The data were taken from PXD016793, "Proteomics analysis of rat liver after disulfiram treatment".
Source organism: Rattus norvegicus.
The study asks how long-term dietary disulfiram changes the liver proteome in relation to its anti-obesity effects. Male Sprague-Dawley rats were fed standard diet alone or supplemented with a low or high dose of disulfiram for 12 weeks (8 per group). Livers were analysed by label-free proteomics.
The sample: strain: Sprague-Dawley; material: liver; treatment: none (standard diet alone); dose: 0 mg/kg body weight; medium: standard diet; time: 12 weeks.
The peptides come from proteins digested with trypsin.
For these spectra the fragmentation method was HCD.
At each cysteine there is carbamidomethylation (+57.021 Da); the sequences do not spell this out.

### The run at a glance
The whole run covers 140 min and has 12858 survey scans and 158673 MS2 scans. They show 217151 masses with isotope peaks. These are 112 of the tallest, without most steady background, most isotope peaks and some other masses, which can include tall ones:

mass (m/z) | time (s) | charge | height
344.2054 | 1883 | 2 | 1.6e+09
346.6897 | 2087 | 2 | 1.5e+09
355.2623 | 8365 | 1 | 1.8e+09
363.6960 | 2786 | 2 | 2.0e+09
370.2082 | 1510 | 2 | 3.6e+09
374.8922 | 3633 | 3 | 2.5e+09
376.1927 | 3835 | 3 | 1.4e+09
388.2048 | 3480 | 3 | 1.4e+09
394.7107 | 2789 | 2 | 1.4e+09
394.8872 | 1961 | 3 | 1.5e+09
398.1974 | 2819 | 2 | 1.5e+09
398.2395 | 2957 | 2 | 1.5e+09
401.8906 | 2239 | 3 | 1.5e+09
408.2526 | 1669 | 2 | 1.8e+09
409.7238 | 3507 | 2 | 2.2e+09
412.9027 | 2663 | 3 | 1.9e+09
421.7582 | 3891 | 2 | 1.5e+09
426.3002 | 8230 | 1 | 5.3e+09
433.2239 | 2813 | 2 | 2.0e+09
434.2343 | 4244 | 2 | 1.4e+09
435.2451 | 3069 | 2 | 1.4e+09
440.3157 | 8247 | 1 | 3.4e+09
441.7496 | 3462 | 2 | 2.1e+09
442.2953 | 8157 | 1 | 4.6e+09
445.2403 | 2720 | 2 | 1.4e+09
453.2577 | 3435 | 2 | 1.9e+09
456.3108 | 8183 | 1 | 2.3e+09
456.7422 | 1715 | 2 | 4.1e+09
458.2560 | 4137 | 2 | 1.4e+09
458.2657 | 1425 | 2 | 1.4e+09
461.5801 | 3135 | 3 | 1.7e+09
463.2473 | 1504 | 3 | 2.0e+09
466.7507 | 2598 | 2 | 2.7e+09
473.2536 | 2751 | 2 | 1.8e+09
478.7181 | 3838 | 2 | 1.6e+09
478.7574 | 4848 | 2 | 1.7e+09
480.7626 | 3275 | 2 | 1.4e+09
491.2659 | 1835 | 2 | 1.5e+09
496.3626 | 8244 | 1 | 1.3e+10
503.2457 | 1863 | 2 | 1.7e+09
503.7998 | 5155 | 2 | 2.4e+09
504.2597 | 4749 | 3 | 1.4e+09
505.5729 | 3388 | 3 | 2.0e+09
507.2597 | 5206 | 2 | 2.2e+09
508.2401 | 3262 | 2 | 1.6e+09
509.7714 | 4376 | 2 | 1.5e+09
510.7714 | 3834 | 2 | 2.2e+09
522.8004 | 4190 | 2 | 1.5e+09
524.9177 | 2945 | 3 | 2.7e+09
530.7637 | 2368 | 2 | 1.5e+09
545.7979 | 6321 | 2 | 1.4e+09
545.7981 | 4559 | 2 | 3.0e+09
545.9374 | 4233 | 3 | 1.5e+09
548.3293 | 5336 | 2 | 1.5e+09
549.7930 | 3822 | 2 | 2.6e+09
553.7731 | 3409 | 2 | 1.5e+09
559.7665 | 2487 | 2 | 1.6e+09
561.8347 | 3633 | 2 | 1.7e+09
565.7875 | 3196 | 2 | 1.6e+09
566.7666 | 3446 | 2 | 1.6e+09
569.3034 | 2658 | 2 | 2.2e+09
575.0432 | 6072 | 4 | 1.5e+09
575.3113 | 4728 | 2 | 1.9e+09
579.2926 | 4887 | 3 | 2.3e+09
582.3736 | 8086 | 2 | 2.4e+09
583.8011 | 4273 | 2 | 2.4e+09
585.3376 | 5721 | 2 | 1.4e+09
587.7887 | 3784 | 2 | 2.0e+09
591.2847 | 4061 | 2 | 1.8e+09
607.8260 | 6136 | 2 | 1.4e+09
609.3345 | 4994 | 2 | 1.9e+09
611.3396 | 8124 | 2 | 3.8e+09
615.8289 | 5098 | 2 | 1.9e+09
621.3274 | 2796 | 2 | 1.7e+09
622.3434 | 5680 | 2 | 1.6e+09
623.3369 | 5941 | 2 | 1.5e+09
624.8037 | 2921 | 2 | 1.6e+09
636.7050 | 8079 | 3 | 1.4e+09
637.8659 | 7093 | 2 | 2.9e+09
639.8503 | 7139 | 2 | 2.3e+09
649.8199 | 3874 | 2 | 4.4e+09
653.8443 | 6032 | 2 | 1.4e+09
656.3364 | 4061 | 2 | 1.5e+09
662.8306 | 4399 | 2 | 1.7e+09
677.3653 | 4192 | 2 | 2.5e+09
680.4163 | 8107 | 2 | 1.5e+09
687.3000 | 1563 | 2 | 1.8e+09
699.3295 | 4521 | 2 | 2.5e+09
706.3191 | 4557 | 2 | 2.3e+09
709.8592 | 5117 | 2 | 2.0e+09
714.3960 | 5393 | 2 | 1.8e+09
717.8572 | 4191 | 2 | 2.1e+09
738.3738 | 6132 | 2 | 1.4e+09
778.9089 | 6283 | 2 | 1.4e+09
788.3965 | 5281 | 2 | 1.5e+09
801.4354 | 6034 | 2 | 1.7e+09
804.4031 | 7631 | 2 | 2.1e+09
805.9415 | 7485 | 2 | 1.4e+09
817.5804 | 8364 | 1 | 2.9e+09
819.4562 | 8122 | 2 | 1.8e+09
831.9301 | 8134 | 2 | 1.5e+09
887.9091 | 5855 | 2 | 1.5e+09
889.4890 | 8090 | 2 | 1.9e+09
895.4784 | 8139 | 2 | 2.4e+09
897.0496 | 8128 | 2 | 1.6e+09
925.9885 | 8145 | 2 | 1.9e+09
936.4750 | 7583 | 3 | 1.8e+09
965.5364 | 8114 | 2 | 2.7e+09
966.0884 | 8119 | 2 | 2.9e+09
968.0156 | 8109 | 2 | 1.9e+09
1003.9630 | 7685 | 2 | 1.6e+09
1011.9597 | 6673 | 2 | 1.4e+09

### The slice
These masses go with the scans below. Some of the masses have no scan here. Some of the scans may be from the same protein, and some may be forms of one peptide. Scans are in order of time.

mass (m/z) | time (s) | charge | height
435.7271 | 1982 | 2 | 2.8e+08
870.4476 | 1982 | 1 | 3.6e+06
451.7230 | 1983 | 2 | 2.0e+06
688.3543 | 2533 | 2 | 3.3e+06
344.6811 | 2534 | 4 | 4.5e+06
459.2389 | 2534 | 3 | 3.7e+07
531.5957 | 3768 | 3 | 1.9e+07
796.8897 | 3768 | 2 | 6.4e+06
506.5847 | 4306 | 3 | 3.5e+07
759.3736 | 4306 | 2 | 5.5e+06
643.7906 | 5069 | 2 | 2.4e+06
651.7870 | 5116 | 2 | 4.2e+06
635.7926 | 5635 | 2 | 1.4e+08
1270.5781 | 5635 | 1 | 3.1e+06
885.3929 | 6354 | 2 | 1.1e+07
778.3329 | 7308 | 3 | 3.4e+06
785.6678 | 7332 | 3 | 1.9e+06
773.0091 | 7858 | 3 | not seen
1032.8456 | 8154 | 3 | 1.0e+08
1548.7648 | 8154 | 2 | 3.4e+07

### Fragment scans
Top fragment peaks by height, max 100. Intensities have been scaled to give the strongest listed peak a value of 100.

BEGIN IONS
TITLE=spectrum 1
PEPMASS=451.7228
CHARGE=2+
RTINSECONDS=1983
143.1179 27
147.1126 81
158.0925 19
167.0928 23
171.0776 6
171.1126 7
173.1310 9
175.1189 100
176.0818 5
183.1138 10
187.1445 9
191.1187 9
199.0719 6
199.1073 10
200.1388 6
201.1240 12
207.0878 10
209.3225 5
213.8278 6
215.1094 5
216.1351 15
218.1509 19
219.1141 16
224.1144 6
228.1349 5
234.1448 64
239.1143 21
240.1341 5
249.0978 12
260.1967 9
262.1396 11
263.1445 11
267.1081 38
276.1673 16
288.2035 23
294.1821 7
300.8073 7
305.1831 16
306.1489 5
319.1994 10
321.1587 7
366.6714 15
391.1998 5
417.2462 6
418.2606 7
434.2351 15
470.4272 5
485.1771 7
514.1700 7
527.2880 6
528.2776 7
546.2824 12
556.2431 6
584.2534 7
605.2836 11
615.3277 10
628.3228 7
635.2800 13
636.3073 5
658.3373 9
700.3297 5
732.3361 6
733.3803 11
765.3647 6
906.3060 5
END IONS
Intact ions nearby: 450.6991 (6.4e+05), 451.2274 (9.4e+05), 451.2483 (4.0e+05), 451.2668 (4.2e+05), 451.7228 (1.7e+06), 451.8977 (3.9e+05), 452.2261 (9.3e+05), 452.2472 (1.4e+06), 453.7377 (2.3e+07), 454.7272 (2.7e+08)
Peaks accounted for: 147.1126 is y1 | 200.1388 is y2-H2O | 201.1240 is y2-NH3 | 218.1509 is y2 | 239.1143 is a2 | 249.0978 is b2-H2O | 267.1081 is b2 | 319.1994 is y3 | 418.2606 is y4 | 485.1771 is b3 | 584.2534 is b4 | 765.3647 is y6
Peptide: HEW[Dioxidation]VTAK (confidence 90%)

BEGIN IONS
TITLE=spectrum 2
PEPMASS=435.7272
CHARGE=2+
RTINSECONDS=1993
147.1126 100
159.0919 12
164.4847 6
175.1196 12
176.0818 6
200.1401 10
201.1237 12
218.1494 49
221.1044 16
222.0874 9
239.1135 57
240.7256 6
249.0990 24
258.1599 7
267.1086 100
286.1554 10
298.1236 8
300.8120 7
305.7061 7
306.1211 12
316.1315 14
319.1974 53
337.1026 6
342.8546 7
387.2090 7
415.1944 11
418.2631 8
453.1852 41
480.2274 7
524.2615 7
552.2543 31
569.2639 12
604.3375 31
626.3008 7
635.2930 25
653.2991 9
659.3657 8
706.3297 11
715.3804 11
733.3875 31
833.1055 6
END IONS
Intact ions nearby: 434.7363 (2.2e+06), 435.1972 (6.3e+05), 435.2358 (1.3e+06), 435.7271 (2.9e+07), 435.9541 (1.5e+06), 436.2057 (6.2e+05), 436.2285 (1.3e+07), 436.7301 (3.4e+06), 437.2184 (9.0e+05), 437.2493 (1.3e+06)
Against scan 1, the neutral mass is about 31.99 Da lighter. Shared peaks include that scan's b2, y1, y2, y3 and y4. Shifted by that mass: scan 1's b3 to 453.1852, b4 to 552.2543, y6 to 733.3875.
Peaks accounted for: 147.1126 is y1 | 159.0919 is Imm-W | 200.1401 is y2-H2O | 201.1237 is y2-NH3 | 218.1494 is y2 | 239.1135 is a2 | 249.0990 is b2-H2O | 258.1599 is int(WV-CO) | 267.1086 is b2 | 286.1554 is int(WV) | 319.1974 is y3 | 415.1944 is int(EWV) | 418.2631 is y4 | 453.1852 is b3 | 524.2615 is a4 | 552.2543 is b4 | 604.3375 is y5 | 635.2930 is b5-H2O | 653.2991 is b5 | 706.3297 is b6-H2O | 715.3804 is y6-H2O | 733.3875 is y6
Peptide: HEWVTAK (confidence 99%)

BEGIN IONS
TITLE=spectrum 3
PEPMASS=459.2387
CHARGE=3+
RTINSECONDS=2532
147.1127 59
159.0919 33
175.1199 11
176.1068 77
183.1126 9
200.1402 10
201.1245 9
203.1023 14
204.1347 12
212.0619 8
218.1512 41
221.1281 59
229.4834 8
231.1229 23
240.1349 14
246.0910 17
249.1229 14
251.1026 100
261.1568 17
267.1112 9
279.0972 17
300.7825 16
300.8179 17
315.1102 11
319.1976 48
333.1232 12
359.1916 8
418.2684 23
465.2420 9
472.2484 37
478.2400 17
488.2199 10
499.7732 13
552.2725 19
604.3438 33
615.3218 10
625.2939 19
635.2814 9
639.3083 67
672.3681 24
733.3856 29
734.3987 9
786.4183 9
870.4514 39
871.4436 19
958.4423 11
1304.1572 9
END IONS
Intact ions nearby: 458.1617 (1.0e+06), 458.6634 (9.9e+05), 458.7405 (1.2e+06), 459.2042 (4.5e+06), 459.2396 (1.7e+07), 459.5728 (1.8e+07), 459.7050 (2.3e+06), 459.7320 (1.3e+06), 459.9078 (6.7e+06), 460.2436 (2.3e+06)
Compared with scan 2, the neutral mass is about 505.25 Da heavier. Recurring here: scan 2's y1, y2, y3, y4, y5 and y6. Shifted by that mass: that scan's b3 to 958.4423 (b7 here).
Peaks accounted for: 147.1127 is y1 | 159.0919 is Imm-W | 200.1402 is y2-H2O | 201.1245 is y2-NH3 | 218.1512 is y2 | 221.1281 is a2 | 249.1229 is b2 | 319.1976 is y3 | 359.1916 is int(TEK) | 418.2684 is y4 | 499.7732 is y8++ | 604.3438 is y5 | 733.3856 is y6 | 870.4514 is y7 | 958.4423 is b7
Peptide: FTEKHEWVTAK (confidence 99%)

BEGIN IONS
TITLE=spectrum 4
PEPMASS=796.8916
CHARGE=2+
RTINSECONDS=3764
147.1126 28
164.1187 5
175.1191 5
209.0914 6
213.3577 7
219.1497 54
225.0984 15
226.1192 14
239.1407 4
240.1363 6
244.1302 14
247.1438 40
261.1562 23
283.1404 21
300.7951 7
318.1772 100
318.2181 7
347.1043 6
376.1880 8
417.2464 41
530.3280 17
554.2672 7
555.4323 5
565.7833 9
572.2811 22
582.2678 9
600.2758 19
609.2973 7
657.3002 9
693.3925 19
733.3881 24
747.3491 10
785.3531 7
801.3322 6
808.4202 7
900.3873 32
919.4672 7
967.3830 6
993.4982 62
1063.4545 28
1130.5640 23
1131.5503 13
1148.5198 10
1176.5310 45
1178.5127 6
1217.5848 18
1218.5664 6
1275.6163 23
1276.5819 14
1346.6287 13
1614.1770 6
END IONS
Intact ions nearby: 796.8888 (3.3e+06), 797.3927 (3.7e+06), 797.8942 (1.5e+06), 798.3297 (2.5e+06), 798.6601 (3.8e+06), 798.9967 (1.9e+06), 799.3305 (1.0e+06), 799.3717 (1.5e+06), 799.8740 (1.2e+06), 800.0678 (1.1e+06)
Peaks accounted for: 147.1126 is y1 | 219.1497 is a2 | 225.0984 is int(SH) | 244.1302 is y2-NH3 | 247.1438 is b2 | 261.1562 is y2 | 318.1772 is y3 | 376.1880 is b3 | 417.2464 is y4 | 530.3280 is y5 | 565.7833 is y10++ | 572.2811 is a5 | 582.2678 is b5-H2O | 600.2758 is b5 | 609.2973 is y11++ | 657.3002 is b6 | 693.3925 is y6 | 747.3491 is y13++ | 785.3531 is b7 | 808.4202 is y7 | 900.3873 is b8 | 993.4982 is y9 | 1063.4545 is b9 | 1130.5640 is y10 | 1176.5310 is b10 | 1217.5848 is y11 | 1275.6163 is b11 | 1346.6287 is y12
Peptide: VFESHGQDYLVGNK (confidence 99%)

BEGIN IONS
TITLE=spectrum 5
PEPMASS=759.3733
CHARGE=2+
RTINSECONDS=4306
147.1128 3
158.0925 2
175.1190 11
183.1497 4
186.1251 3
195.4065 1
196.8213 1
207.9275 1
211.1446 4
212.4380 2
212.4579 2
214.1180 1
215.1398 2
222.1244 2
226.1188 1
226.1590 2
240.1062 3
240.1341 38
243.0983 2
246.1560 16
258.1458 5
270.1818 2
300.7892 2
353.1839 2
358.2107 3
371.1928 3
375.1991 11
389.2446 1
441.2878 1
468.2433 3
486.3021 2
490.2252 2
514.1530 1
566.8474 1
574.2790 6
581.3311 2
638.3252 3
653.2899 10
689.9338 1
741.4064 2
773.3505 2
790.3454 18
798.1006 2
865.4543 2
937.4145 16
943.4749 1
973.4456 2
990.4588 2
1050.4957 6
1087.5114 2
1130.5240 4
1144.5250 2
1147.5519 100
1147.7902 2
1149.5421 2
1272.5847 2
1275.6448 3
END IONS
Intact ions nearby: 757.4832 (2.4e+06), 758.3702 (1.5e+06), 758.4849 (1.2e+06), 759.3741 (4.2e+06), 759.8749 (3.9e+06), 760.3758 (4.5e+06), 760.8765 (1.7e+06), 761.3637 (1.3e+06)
Peaks accounted for: 158.0925 is y1-NH3 | 175.1190 is y1 | 183.1497 is int(PL-CO) | 211.1446 is int(PL) | 240.1341 is int(EK-H2O) | 243.0983 is b2 | 246.1560 is y2 | 258.1458 is int(EK) | 353.1839 is b3-H2O | 358.2107 is int(PLF) | 371.1928 is b3 | 375.1991 is y3 | 468.2433 is b4 | 490.2252 is y4 | 574.2790 is y9++ | 581.3311 is b5 | 638.3252 is y10++ | 653.2899 is y5 | 790.3454 is y6 | 865.4543 is b7 | 937.4145 is y7 | 1050.4957 is y8 | 1130.5240 is y9-NH3 | 1147.5519 is y9 | 1272.5847 is b10 | 1275.6448 is y10
Peptide: [Acetyl]-AEKPLFHYDEAR (confidence 99%)

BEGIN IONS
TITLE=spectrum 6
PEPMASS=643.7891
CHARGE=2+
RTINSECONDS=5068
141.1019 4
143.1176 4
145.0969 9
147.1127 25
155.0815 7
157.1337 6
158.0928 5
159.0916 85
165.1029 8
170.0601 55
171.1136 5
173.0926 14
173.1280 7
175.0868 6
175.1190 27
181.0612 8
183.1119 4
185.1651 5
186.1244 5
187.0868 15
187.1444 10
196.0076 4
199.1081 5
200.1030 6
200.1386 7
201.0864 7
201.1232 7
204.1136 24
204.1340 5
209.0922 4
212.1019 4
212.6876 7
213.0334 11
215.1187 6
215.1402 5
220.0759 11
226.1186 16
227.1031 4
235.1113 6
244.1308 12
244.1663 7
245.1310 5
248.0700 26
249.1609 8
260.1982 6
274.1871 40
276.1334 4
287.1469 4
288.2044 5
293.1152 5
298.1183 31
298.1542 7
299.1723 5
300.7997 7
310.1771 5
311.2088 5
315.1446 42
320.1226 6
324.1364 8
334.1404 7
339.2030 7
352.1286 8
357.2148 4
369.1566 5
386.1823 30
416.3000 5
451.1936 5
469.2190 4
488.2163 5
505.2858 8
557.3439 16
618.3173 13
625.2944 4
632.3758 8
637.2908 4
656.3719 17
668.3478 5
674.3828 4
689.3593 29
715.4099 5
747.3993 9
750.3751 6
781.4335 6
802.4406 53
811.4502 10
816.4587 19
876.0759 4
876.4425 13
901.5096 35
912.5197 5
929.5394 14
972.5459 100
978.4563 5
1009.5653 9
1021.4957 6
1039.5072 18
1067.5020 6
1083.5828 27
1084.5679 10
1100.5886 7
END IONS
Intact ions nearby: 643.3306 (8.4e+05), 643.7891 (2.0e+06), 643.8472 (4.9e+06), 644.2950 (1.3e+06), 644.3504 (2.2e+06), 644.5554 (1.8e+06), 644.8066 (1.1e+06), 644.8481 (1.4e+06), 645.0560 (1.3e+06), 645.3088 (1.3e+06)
Peaks accounted for: 147.1127 is y1 | 159.0916 is Imm-W | 220.0759 is a2 | 248.0700 is b2 | 260.1982 is y2 | 557.3439 is y4-H2O | 632.3758 is y5 | 747.3993 is y6 | 876.4425 is y7 | 1021.4957 is y8-H2O | 1039.5072 is y8
Peptide: SCYEDGW[Oxidation]LIK (confidence 70%) or something else (confidence 30%)

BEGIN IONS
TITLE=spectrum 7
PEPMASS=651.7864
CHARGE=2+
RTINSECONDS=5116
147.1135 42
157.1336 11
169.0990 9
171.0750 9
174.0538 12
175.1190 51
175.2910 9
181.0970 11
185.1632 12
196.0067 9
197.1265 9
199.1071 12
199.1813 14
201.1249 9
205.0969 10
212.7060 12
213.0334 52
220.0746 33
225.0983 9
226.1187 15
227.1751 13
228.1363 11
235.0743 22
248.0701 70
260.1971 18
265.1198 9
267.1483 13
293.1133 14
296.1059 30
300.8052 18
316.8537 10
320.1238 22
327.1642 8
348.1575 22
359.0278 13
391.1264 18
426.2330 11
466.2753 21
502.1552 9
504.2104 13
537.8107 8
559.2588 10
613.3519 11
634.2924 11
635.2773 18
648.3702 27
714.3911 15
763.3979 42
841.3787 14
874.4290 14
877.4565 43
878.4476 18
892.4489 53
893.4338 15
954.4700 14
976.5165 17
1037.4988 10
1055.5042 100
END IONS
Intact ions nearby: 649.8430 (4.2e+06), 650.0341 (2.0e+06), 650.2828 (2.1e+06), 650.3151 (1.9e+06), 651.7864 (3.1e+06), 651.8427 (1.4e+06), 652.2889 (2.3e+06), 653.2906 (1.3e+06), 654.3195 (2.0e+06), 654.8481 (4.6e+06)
Peaks accounted for: 147.1135 is y1 | 220.0746 is a2 | 248.0701 is b2 | 260.1971 is y2 | 391.1264 is int(DGW[Dioxidation]) | 504.2104 is int(DGW[Dioxidation]L) | 648.3702 is y5 | 763.3979 is y6 | 874.4290 is y7-H2O | 892.4489 is y7 | 1037.4988 is y8-H2O | 1055.5042 is y8
Peptide: SCYEDGW[Dioxidation]LIK (confidence 85%) or something else (confidence 15%)

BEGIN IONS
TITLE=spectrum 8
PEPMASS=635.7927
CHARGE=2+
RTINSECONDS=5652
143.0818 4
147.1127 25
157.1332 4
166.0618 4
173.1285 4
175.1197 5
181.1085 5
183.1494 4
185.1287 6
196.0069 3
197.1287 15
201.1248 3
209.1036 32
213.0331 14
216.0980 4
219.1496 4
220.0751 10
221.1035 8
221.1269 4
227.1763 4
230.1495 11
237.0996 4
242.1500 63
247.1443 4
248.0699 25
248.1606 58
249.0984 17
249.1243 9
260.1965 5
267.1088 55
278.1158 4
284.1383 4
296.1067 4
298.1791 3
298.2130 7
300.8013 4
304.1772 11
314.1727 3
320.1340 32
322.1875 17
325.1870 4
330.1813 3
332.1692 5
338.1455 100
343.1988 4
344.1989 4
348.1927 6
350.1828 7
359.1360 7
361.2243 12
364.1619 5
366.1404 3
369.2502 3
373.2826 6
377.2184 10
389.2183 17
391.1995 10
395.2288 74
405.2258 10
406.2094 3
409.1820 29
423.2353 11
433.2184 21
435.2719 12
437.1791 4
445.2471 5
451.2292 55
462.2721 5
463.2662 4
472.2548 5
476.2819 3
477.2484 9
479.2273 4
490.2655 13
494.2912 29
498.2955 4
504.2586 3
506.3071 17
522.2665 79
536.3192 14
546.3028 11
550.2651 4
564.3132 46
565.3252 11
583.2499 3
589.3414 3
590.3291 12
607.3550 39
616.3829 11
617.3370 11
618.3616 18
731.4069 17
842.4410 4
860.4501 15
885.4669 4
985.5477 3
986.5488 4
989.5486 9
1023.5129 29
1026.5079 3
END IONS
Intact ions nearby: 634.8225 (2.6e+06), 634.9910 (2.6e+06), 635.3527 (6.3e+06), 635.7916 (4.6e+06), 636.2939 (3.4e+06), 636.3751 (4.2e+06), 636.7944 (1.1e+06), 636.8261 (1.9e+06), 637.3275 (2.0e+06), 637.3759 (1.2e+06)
Against scan 7, this peptide measures about 31.99 Da lighter. Shared peaks include that scan's b2, y1 and y2. Shifted by that mass: that scan's y5 to 616.3829, y6 to 731.4069, y7 to 860.4501, y8 to 1023.5129.
Peaks accounted for: 147.1127 is y1 | 220.0751 is a2 | 248.0699 is b2 | 260.1965 is y2 | 373.2826 is y3 | 616.3829 is y5 | 731.4069 is y6 | 842.4410 is y7-H2O | 860.4501 is y7 | 1023.5129 is y8
Peptide: SCYEDGWLIK (confidence 90%)

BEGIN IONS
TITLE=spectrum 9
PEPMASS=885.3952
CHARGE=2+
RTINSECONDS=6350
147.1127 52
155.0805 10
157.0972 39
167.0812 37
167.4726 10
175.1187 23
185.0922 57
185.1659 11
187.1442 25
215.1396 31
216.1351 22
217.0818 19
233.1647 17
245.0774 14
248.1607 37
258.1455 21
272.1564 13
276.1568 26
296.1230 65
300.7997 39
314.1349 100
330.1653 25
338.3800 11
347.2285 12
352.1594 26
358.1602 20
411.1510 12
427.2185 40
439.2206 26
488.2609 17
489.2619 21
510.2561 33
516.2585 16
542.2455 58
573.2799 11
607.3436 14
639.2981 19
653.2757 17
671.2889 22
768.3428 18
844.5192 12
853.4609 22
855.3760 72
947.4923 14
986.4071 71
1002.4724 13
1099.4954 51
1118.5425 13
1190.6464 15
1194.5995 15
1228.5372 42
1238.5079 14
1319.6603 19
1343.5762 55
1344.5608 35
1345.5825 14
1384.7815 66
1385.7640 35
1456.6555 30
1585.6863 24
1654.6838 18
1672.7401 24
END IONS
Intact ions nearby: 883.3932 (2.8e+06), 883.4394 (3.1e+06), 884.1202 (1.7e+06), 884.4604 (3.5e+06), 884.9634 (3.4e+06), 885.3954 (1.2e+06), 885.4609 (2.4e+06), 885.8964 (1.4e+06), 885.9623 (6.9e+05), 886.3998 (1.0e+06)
Peaks accounted for: 147.1127 is y1 | 157.0972 is a2 | 167.0812 is b2-H2O | 185.0922 is b2 | 217.0818 is int(SE) | 245.0774 is int(DE) | 258.1455 is y2-H2O | 276.1568 is y2 | 296.1230 is b3-H2O | 314.1349 is b3 | 330.1653 is int(SEL) | 358.1602 is int(ELD) | 427.2185 is b4 | 439.2206 is y3 | 510.2561 is y4 | 542.2455 is b5 | 639.2981 is y5 | 653.2757 is b6-H2O | 671.2889 is b6 | 768.3428 is y6 | 855.3760 is y7 | 986.4071 is y8 | 1099.4954 is y9 | 1228.5372 is y10 | 1343.5762 is y11 | 1456.6555 is y12 | 1585.6863 is y13 | 1672.7401 is y14
Peptide: PSELDELMSEEAYEK (confidence 99%)

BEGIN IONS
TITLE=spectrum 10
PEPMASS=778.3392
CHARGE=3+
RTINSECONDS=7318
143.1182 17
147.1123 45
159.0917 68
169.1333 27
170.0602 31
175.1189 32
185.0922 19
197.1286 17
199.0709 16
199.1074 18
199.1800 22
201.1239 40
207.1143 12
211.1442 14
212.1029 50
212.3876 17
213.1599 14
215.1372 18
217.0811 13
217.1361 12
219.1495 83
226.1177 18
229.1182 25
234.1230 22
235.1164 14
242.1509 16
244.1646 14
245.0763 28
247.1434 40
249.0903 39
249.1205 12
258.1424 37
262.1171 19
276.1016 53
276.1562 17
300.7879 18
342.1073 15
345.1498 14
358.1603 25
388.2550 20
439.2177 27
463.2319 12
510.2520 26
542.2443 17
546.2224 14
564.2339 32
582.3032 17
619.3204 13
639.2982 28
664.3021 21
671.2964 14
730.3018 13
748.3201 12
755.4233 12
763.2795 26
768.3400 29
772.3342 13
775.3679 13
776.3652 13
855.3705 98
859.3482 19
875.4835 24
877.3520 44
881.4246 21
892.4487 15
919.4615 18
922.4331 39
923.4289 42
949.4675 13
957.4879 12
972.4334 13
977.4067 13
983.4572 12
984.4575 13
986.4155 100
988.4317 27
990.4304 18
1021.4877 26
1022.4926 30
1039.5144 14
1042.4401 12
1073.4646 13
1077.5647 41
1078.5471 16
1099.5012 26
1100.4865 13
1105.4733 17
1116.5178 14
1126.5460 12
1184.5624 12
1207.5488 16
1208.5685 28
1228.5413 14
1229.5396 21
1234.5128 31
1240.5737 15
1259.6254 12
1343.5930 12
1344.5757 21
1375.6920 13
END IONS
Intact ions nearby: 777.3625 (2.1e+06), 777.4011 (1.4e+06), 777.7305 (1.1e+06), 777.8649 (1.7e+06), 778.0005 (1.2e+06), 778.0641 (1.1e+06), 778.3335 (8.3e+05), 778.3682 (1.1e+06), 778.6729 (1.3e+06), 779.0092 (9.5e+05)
Relative to scan 9, this peptide measures about 563.22 Da heavier. Shared peaks include scan 9's y3, y4, y5, y6, y7, y8, y9 and y10. Shifted by that mass: scan 9's b2 to 748.3201 (b7 here), b3 to 877.3520 (b8 here), b4 to 990.4304 (b9 here), b5 to 1105.4733 (b10 here), b6 to 1234.5128 (b11 here).
Peaks accounted for: 147.1123 is y1 | 185.0922 is b2-CH4SO | 249.0903 is b2 | 258.1424 is y2-H2O | 276.1562 is y2 | 358.1603 is int(ELD) | 439.2177 is y3 | 510.2520 is y4 | 542.2443 is int(PSELD) | 546.2224 is b5-H2O | 564.2339 is b5 | 639.2982 is y5 | 730.3018 is b7-H2O | 748.3201 is b7 | 768.3400 is y6 | 772.3342 is precursor-H2O+++ | 855.3705 is y7 | 859.3482 is b8-H2O | 877.3520 is b8 | 972.4334 is b9-H2O | 977.4067 is y17-H2O++ | 986.4155 is y8 | 990.4304 is b9 | 1099.5012 is y9 | 1105.4733 is b10 | 1228.5413 is y10 | 1229.5396 is y10 M+1 | 1234.5128 is b11
Peptide: M[Oxidation]TLSDPSELDELMSEEAYEK (confidence 99%)

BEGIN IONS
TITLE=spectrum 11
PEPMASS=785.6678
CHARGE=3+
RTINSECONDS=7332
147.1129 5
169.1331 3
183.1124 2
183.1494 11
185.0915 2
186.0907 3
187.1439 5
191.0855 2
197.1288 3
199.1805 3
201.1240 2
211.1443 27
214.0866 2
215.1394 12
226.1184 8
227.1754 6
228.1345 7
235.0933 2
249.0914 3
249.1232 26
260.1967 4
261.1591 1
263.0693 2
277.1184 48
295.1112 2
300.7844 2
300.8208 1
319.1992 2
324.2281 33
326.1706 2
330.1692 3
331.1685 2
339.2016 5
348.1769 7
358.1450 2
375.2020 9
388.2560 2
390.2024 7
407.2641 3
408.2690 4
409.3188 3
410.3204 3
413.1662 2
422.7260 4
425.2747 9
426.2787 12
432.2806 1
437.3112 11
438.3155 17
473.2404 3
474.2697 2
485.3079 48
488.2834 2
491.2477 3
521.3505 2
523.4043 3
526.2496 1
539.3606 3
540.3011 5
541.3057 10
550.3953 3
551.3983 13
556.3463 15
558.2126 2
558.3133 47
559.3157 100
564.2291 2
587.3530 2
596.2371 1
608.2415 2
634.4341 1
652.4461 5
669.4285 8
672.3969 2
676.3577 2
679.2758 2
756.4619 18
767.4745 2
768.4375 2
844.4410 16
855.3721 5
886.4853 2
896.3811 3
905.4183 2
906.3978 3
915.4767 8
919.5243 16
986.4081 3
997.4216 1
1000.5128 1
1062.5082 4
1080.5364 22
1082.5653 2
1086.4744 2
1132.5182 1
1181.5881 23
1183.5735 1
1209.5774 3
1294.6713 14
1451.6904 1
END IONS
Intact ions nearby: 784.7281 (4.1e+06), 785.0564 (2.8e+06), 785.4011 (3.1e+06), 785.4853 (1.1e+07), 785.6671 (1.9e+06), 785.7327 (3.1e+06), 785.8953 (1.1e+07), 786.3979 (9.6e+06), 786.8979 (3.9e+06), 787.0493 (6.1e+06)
Peaks accounted for: nothing assigned
Peptide: no peptide assigned

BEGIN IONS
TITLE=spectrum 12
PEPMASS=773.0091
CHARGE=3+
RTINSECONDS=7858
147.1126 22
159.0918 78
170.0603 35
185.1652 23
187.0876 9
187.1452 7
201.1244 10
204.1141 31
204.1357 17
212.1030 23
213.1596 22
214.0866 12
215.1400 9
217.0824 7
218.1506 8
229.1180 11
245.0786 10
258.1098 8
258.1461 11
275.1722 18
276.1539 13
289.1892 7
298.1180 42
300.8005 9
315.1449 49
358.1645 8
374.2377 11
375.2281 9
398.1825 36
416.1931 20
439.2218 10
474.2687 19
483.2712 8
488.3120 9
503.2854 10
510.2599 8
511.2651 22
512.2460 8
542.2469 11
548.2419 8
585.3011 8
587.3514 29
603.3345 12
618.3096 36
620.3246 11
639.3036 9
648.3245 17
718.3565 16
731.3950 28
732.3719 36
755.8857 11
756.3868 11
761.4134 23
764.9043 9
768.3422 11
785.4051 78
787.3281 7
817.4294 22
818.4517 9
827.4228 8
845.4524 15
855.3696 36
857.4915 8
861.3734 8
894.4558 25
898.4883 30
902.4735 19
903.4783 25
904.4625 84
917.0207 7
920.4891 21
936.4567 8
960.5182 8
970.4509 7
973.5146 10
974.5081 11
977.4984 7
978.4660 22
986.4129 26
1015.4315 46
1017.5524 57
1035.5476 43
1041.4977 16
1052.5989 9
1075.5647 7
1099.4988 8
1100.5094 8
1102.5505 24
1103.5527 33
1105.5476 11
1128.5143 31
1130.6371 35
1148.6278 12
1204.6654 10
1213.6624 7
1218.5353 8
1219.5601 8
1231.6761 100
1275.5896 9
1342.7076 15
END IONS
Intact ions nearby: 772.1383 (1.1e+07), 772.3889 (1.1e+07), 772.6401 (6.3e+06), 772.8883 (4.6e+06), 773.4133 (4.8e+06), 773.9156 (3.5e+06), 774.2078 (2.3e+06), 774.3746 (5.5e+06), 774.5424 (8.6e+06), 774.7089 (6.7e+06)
Compared with scan 10, this peptide measures about 15.99 Da lighter. The peaks in common include that scan's y2, y3, y4, y5, y6, y7, y8 and y9. Shifted by that mass: scan 10's b5 to 548.2419, b8 to 861.3734, b11 to 1218.5353.
Peaks accounted for: 147.1126 is y1 | 258.1461 is y2-H2O | 276.1539 is y2 | 439.2218 is y3 | 510.2599 is y4 | 548.2419 is b5 | 639.3036 is y5 | 768.3422 is y6 | 855.3696 is y7 | 861.3734 is b8 | 986.4129 is y8 | 1099.4988 is y9 | 1100.5094 is y9 M+1 | 1218.5353 is b11
Peptide: MTLSDPSELDELMSEEAYEK (confidence 90%)
Further peaks fit a co-eluting peptide: ERVEAFLGAELCQEAHNPIM[Oxidation]SVLGQAAK (4+), giving 218.1506 is y2 | 289.1892 is y3 | 474.2687 is y5 | 585.3011 is b5 | 587.3514 is y6 | 732.3719 is b6 | 845.4524 is b7 | 902.4735 is b8 | 920.4891 is y9 | 973.5146 is b9 | 1102.5505 is b10

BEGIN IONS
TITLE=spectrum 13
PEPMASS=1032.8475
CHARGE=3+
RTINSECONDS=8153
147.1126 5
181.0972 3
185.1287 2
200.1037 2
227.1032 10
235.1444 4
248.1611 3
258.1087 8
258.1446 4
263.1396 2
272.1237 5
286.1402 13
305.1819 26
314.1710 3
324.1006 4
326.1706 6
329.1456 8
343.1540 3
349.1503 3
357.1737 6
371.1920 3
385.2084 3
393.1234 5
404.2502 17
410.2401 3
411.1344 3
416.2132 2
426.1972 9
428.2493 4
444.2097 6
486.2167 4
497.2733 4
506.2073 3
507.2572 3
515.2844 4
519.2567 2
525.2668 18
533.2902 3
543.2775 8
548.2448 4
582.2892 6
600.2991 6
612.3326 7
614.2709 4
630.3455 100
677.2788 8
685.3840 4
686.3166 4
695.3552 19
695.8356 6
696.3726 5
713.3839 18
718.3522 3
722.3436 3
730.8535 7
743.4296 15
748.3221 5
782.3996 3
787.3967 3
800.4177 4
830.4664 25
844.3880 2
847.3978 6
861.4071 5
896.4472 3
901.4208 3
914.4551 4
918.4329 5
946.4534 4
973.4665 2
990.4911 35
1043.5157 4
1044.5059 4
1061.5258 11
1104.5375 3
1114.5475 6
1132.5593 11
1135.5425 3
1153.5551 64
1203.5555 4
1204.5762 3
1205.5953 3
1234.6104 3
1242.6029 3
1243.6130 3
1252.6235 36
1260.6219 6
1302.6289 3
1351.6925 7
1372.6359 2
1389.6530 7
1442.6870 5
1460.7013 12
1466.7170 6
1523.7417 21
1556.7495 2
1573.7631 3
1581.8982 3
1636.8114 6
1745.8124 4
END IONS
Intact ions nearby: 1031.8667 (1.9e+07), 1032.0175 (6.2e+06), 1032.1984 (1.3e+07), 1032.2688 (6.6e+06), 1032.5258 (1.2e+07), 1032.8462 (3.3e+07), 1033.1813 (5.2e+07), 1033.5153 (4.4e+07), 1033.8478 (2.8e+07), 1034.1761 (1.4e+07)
Peaks accounted for: 147.1126 is y1 | 185.1287 is int(AL) | 200.1037 is int(AQ) | 227.1032 is int(PE) | 235.1444 is int(VY-CO) | 248.1611 is y2 | 258.1087 is int(QE) | 258.1446 is a3 | 263.1396 is int(VY) | 272.1237 is int(GDV) | 286.1402 is b3 | 305.1819 is y3 | 314.1710 is int(EAL) | 324.1006 is int(YC) | 326.1706 is int(PEV) | 329.1456 is int(AQE) | 349.1503 is int(SNF) | 357.1737 is int(ALGD) | 371.1920 is int(EALG) | 385.2084 is int(LGDV) | 393.1234 is int(YCS-H2O) | 404.2502 is y4 | 411.1344 is int(YCS) | 416.2132 is a5 | 426.1972 is b5-H2O | 444.2097 is b5 | 515.2844 is y5-H2O | 525.2668 is b6-H2O | 533.2902 is y5 | 543.2775 is b6 | 582.2892 is b7-H2O | 600.2991 is b7 | 612.3326 is y6-H2O | 630.3455 is y6 | 685.3840 is a8 | 713.3839 is b8 | 743.4296 is y7 | 782.3996 is b9-H2O | 800.4177 is b9 | 830.4664 is y8 | 896.4472 is b10-H2O | 914.4551 is b10 | 973.4665 is y9-NH3 | 990.4911 is y9 | 1043.5157 is b11-H2O | 1044.5059 is b11-NH3 | 1061.5258 is b11 | 1114.5475 is b12-H2O | 1132.5593 is b12 | 1135.5425 is y10-H2O | 1153.5551 is y10 | 1234.6104 is y11-H2O | 1242.6029 is b13-H2O | 1243.6130 is b13-H2O M+1 | 1252.6235 is y11 | 1260.6219 is b13 | 1351.6925 is y12 | 1372.6359 is b14-NH3 | 1389.6530 is b14 | 1442.6870 is b15-H2O | 1460.7013 is b15 | 1466.7170 is y13 | 1523.7417 is y14 | 1556.7495 is b16-NH3 | 1636.8114 is y15
Peptide: DGIGTVGISNFAQEALGDVVYCSLPEVGTK (confidence 99%)

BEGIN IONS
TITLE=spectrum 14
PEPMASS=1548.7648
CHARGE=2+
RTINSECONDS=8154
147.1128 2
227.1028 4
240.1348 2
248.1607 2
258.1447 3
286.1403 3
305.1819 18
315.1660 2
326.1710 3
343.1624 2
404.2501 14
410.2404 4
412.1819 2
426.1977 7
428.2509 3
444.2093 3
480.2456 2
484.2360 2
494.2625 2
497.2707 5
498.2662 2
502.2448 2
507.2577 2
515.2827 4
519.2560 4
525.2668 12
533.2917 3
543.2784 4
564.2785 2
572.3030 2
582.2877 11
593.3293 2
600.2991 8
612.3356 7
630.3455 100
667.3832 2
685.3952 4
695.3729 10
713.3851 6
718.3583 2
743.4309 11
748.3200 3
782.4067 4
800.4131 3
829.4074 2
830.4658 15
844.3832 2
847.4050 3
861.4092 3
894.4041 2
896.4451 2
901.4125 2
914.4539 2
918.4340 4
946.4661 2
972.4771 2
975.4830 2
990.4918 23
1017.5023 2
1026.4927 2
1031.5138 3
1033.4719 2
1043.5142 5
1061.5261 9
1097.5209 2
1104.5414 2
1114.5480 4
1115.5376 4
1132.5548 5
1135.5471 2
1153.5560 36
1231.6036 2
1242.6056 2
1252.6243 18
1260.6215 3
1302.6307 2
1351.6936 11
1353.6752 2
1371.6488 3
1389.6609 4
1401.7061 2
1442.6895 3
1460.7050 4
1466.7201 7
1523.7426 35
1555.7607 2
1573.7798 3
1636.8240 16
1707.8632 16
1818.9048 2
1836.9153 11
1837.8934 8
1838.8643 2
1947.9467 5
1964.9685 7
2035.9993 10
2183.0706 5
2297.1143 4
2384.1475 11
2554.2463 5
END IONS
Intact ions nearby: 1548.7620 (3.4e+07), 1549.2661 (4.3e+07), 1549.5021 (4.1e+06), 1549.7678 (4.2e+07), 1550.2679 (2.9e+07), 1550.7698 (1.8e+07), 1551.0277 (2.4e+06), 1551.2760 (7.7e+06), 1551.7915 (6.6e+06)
Same neutral mass as scan 13, in a different charge state and at about the same time. The peaks in common include scan 13's y8, y9, y10, y11, y12, y13, y14 and y15.
Peaks accounted for: 147.1128 is y1 | 227.1028 is int(PE) | 248.1607 is y2 | 258.1447 is a3 | 286.1403 is b3 | 305.1819 is y3 | 315.1660 is a4 | 326.1710 is int(PEV) | 343.1624 is b4 | 404.2501 is y4 | 426.1977 is b5-H2O | 444.2093 is b5 | 515.2827 is y5-H2O | 525.2668 is b6-H2O | 533.2917 is y5 | 543.2784 is b6 | 572.3030 is a7 | 582.2877 is b7-H2O | 600.2991 is b7 | 612.3356 is y6-H2O | 630.3455 is y6 | 695.3729 is b8-H2O | 713.3851 is b8 | 743.4309 is y7 | 782.4067 is b9-H2O | 800.4131 is b9 | 830.4658 is y8 | 896.4451 is b10-H2O | 914.4539 is b10 | 972.4771 is y9-H2O | 990.4918 is y9 | 1043.5142 is b11-H2O | 1061.5261 is b11 | 1114.5480 is b12-H2O | 1115.5376 is b12-NH3 | 1132.5548 is b12 | 1135.5471 is y10-H2O | 1153.5560 is y10 | 1242.6056 is b13-H2O | 1252.6243 is y11 | 1260.6215 is b13 | 1351.6936 is y12 | 1371.6488 is b14-H2O | 1389.6609 is b14 | 1442.6895 is b15-H2O | 1460.7050 is b15 | 1466.7201 is y13 | 1523.7426 is y14 | 1573.7798 is b16 | 1636.8240 is y15 | 1707.8632 is y16 | 1818.9048 is y17-H2O | 1836.9153 is y17 | 1947.9467 is y18-NH3 | 1964.9685 is y18 | 2035.9993 is y19 | 2183.0706 is y20 | 2297.1143 is y21 | 2384.1475 is y22 | 2554.2463 is y24
Peptide: DGIGTVGISNFAQEALGDVVYCSLPEVGTK (confidence 99%)

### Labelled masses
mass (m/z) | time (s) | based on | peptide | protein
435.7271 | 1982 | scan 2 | HEWVTAK | Gcsh
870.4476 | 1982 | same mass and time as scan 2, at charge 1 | HEWVTAK | Gcsh
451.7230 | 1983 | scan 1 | HEW[Dioxidation]VTAK | Gcsh
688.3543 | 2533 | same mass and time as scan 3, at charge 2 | FTEKHEWVTAK | Gcsh
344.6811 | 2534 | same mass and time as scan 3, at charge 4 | FTEKHEWVTAK | Gcsh
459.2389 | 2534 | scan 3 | FTEKHEWVTAK | Gcsh
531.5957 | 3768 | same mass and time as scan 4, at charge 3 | VFESHGQDYLVGNK | Gsta6
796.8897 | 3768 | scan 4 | VFESHGQDYLVGNK | Gsta6
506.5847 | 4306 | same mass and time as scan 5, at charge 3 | [Acetyl]-AEKPLFHYDEAR | Gsta6
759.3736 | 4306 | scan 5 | [Acetyl]-AEKPLFHYDEAR | Gsta6
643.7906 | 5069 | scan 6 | SCYEDGW[Oxidation]LIK (uncertain) | Gcsh, if the peptide is right
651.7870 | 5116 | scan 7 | SCYEDGW[Dioxidation]LIK | Gcsh
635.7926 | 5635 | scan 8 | SCYEDGWLIK | Gcsh
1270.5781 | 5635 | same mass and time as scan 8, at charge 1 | SCYEDGWLIK | Gcsh
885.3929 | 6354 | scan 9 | PSELDELMSEEAYEK | Gcsh
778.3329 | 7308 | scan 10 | M[Oxidation]TLSDPSELDELMSEEAYEK | Gcsh
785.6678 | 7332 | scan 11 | not assigned | -
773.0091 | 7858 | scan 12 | MTLSDPSELDELMSEEAYEK | Gcsh
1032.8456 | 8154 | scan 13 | DGIGTVGISNFAQEALGDVVYCSLPEVGTK | Gcsh
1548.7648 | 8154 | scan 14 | DGIGTVGISNFAQEALGDVVYCSLPEVGTK | Gcsh

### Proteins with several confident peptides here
- Scans 1, 2, 3, 7, 8, 9, 10, 12, 13 and 14: 6 peptides of Glycine cleavage system H protein, mitochondrial (Gcsh, Q5I0P2). These scans cover residues 50-90 and 134-163 of its 170 residues. Scan 6 may belong here too.
- Scans 4 and 5: 2 peptides of Glutathione S-transferase A6 (Gsta6, Q6AXY0). These scans cover residues 2-13 and 139-152 of its 222 residues.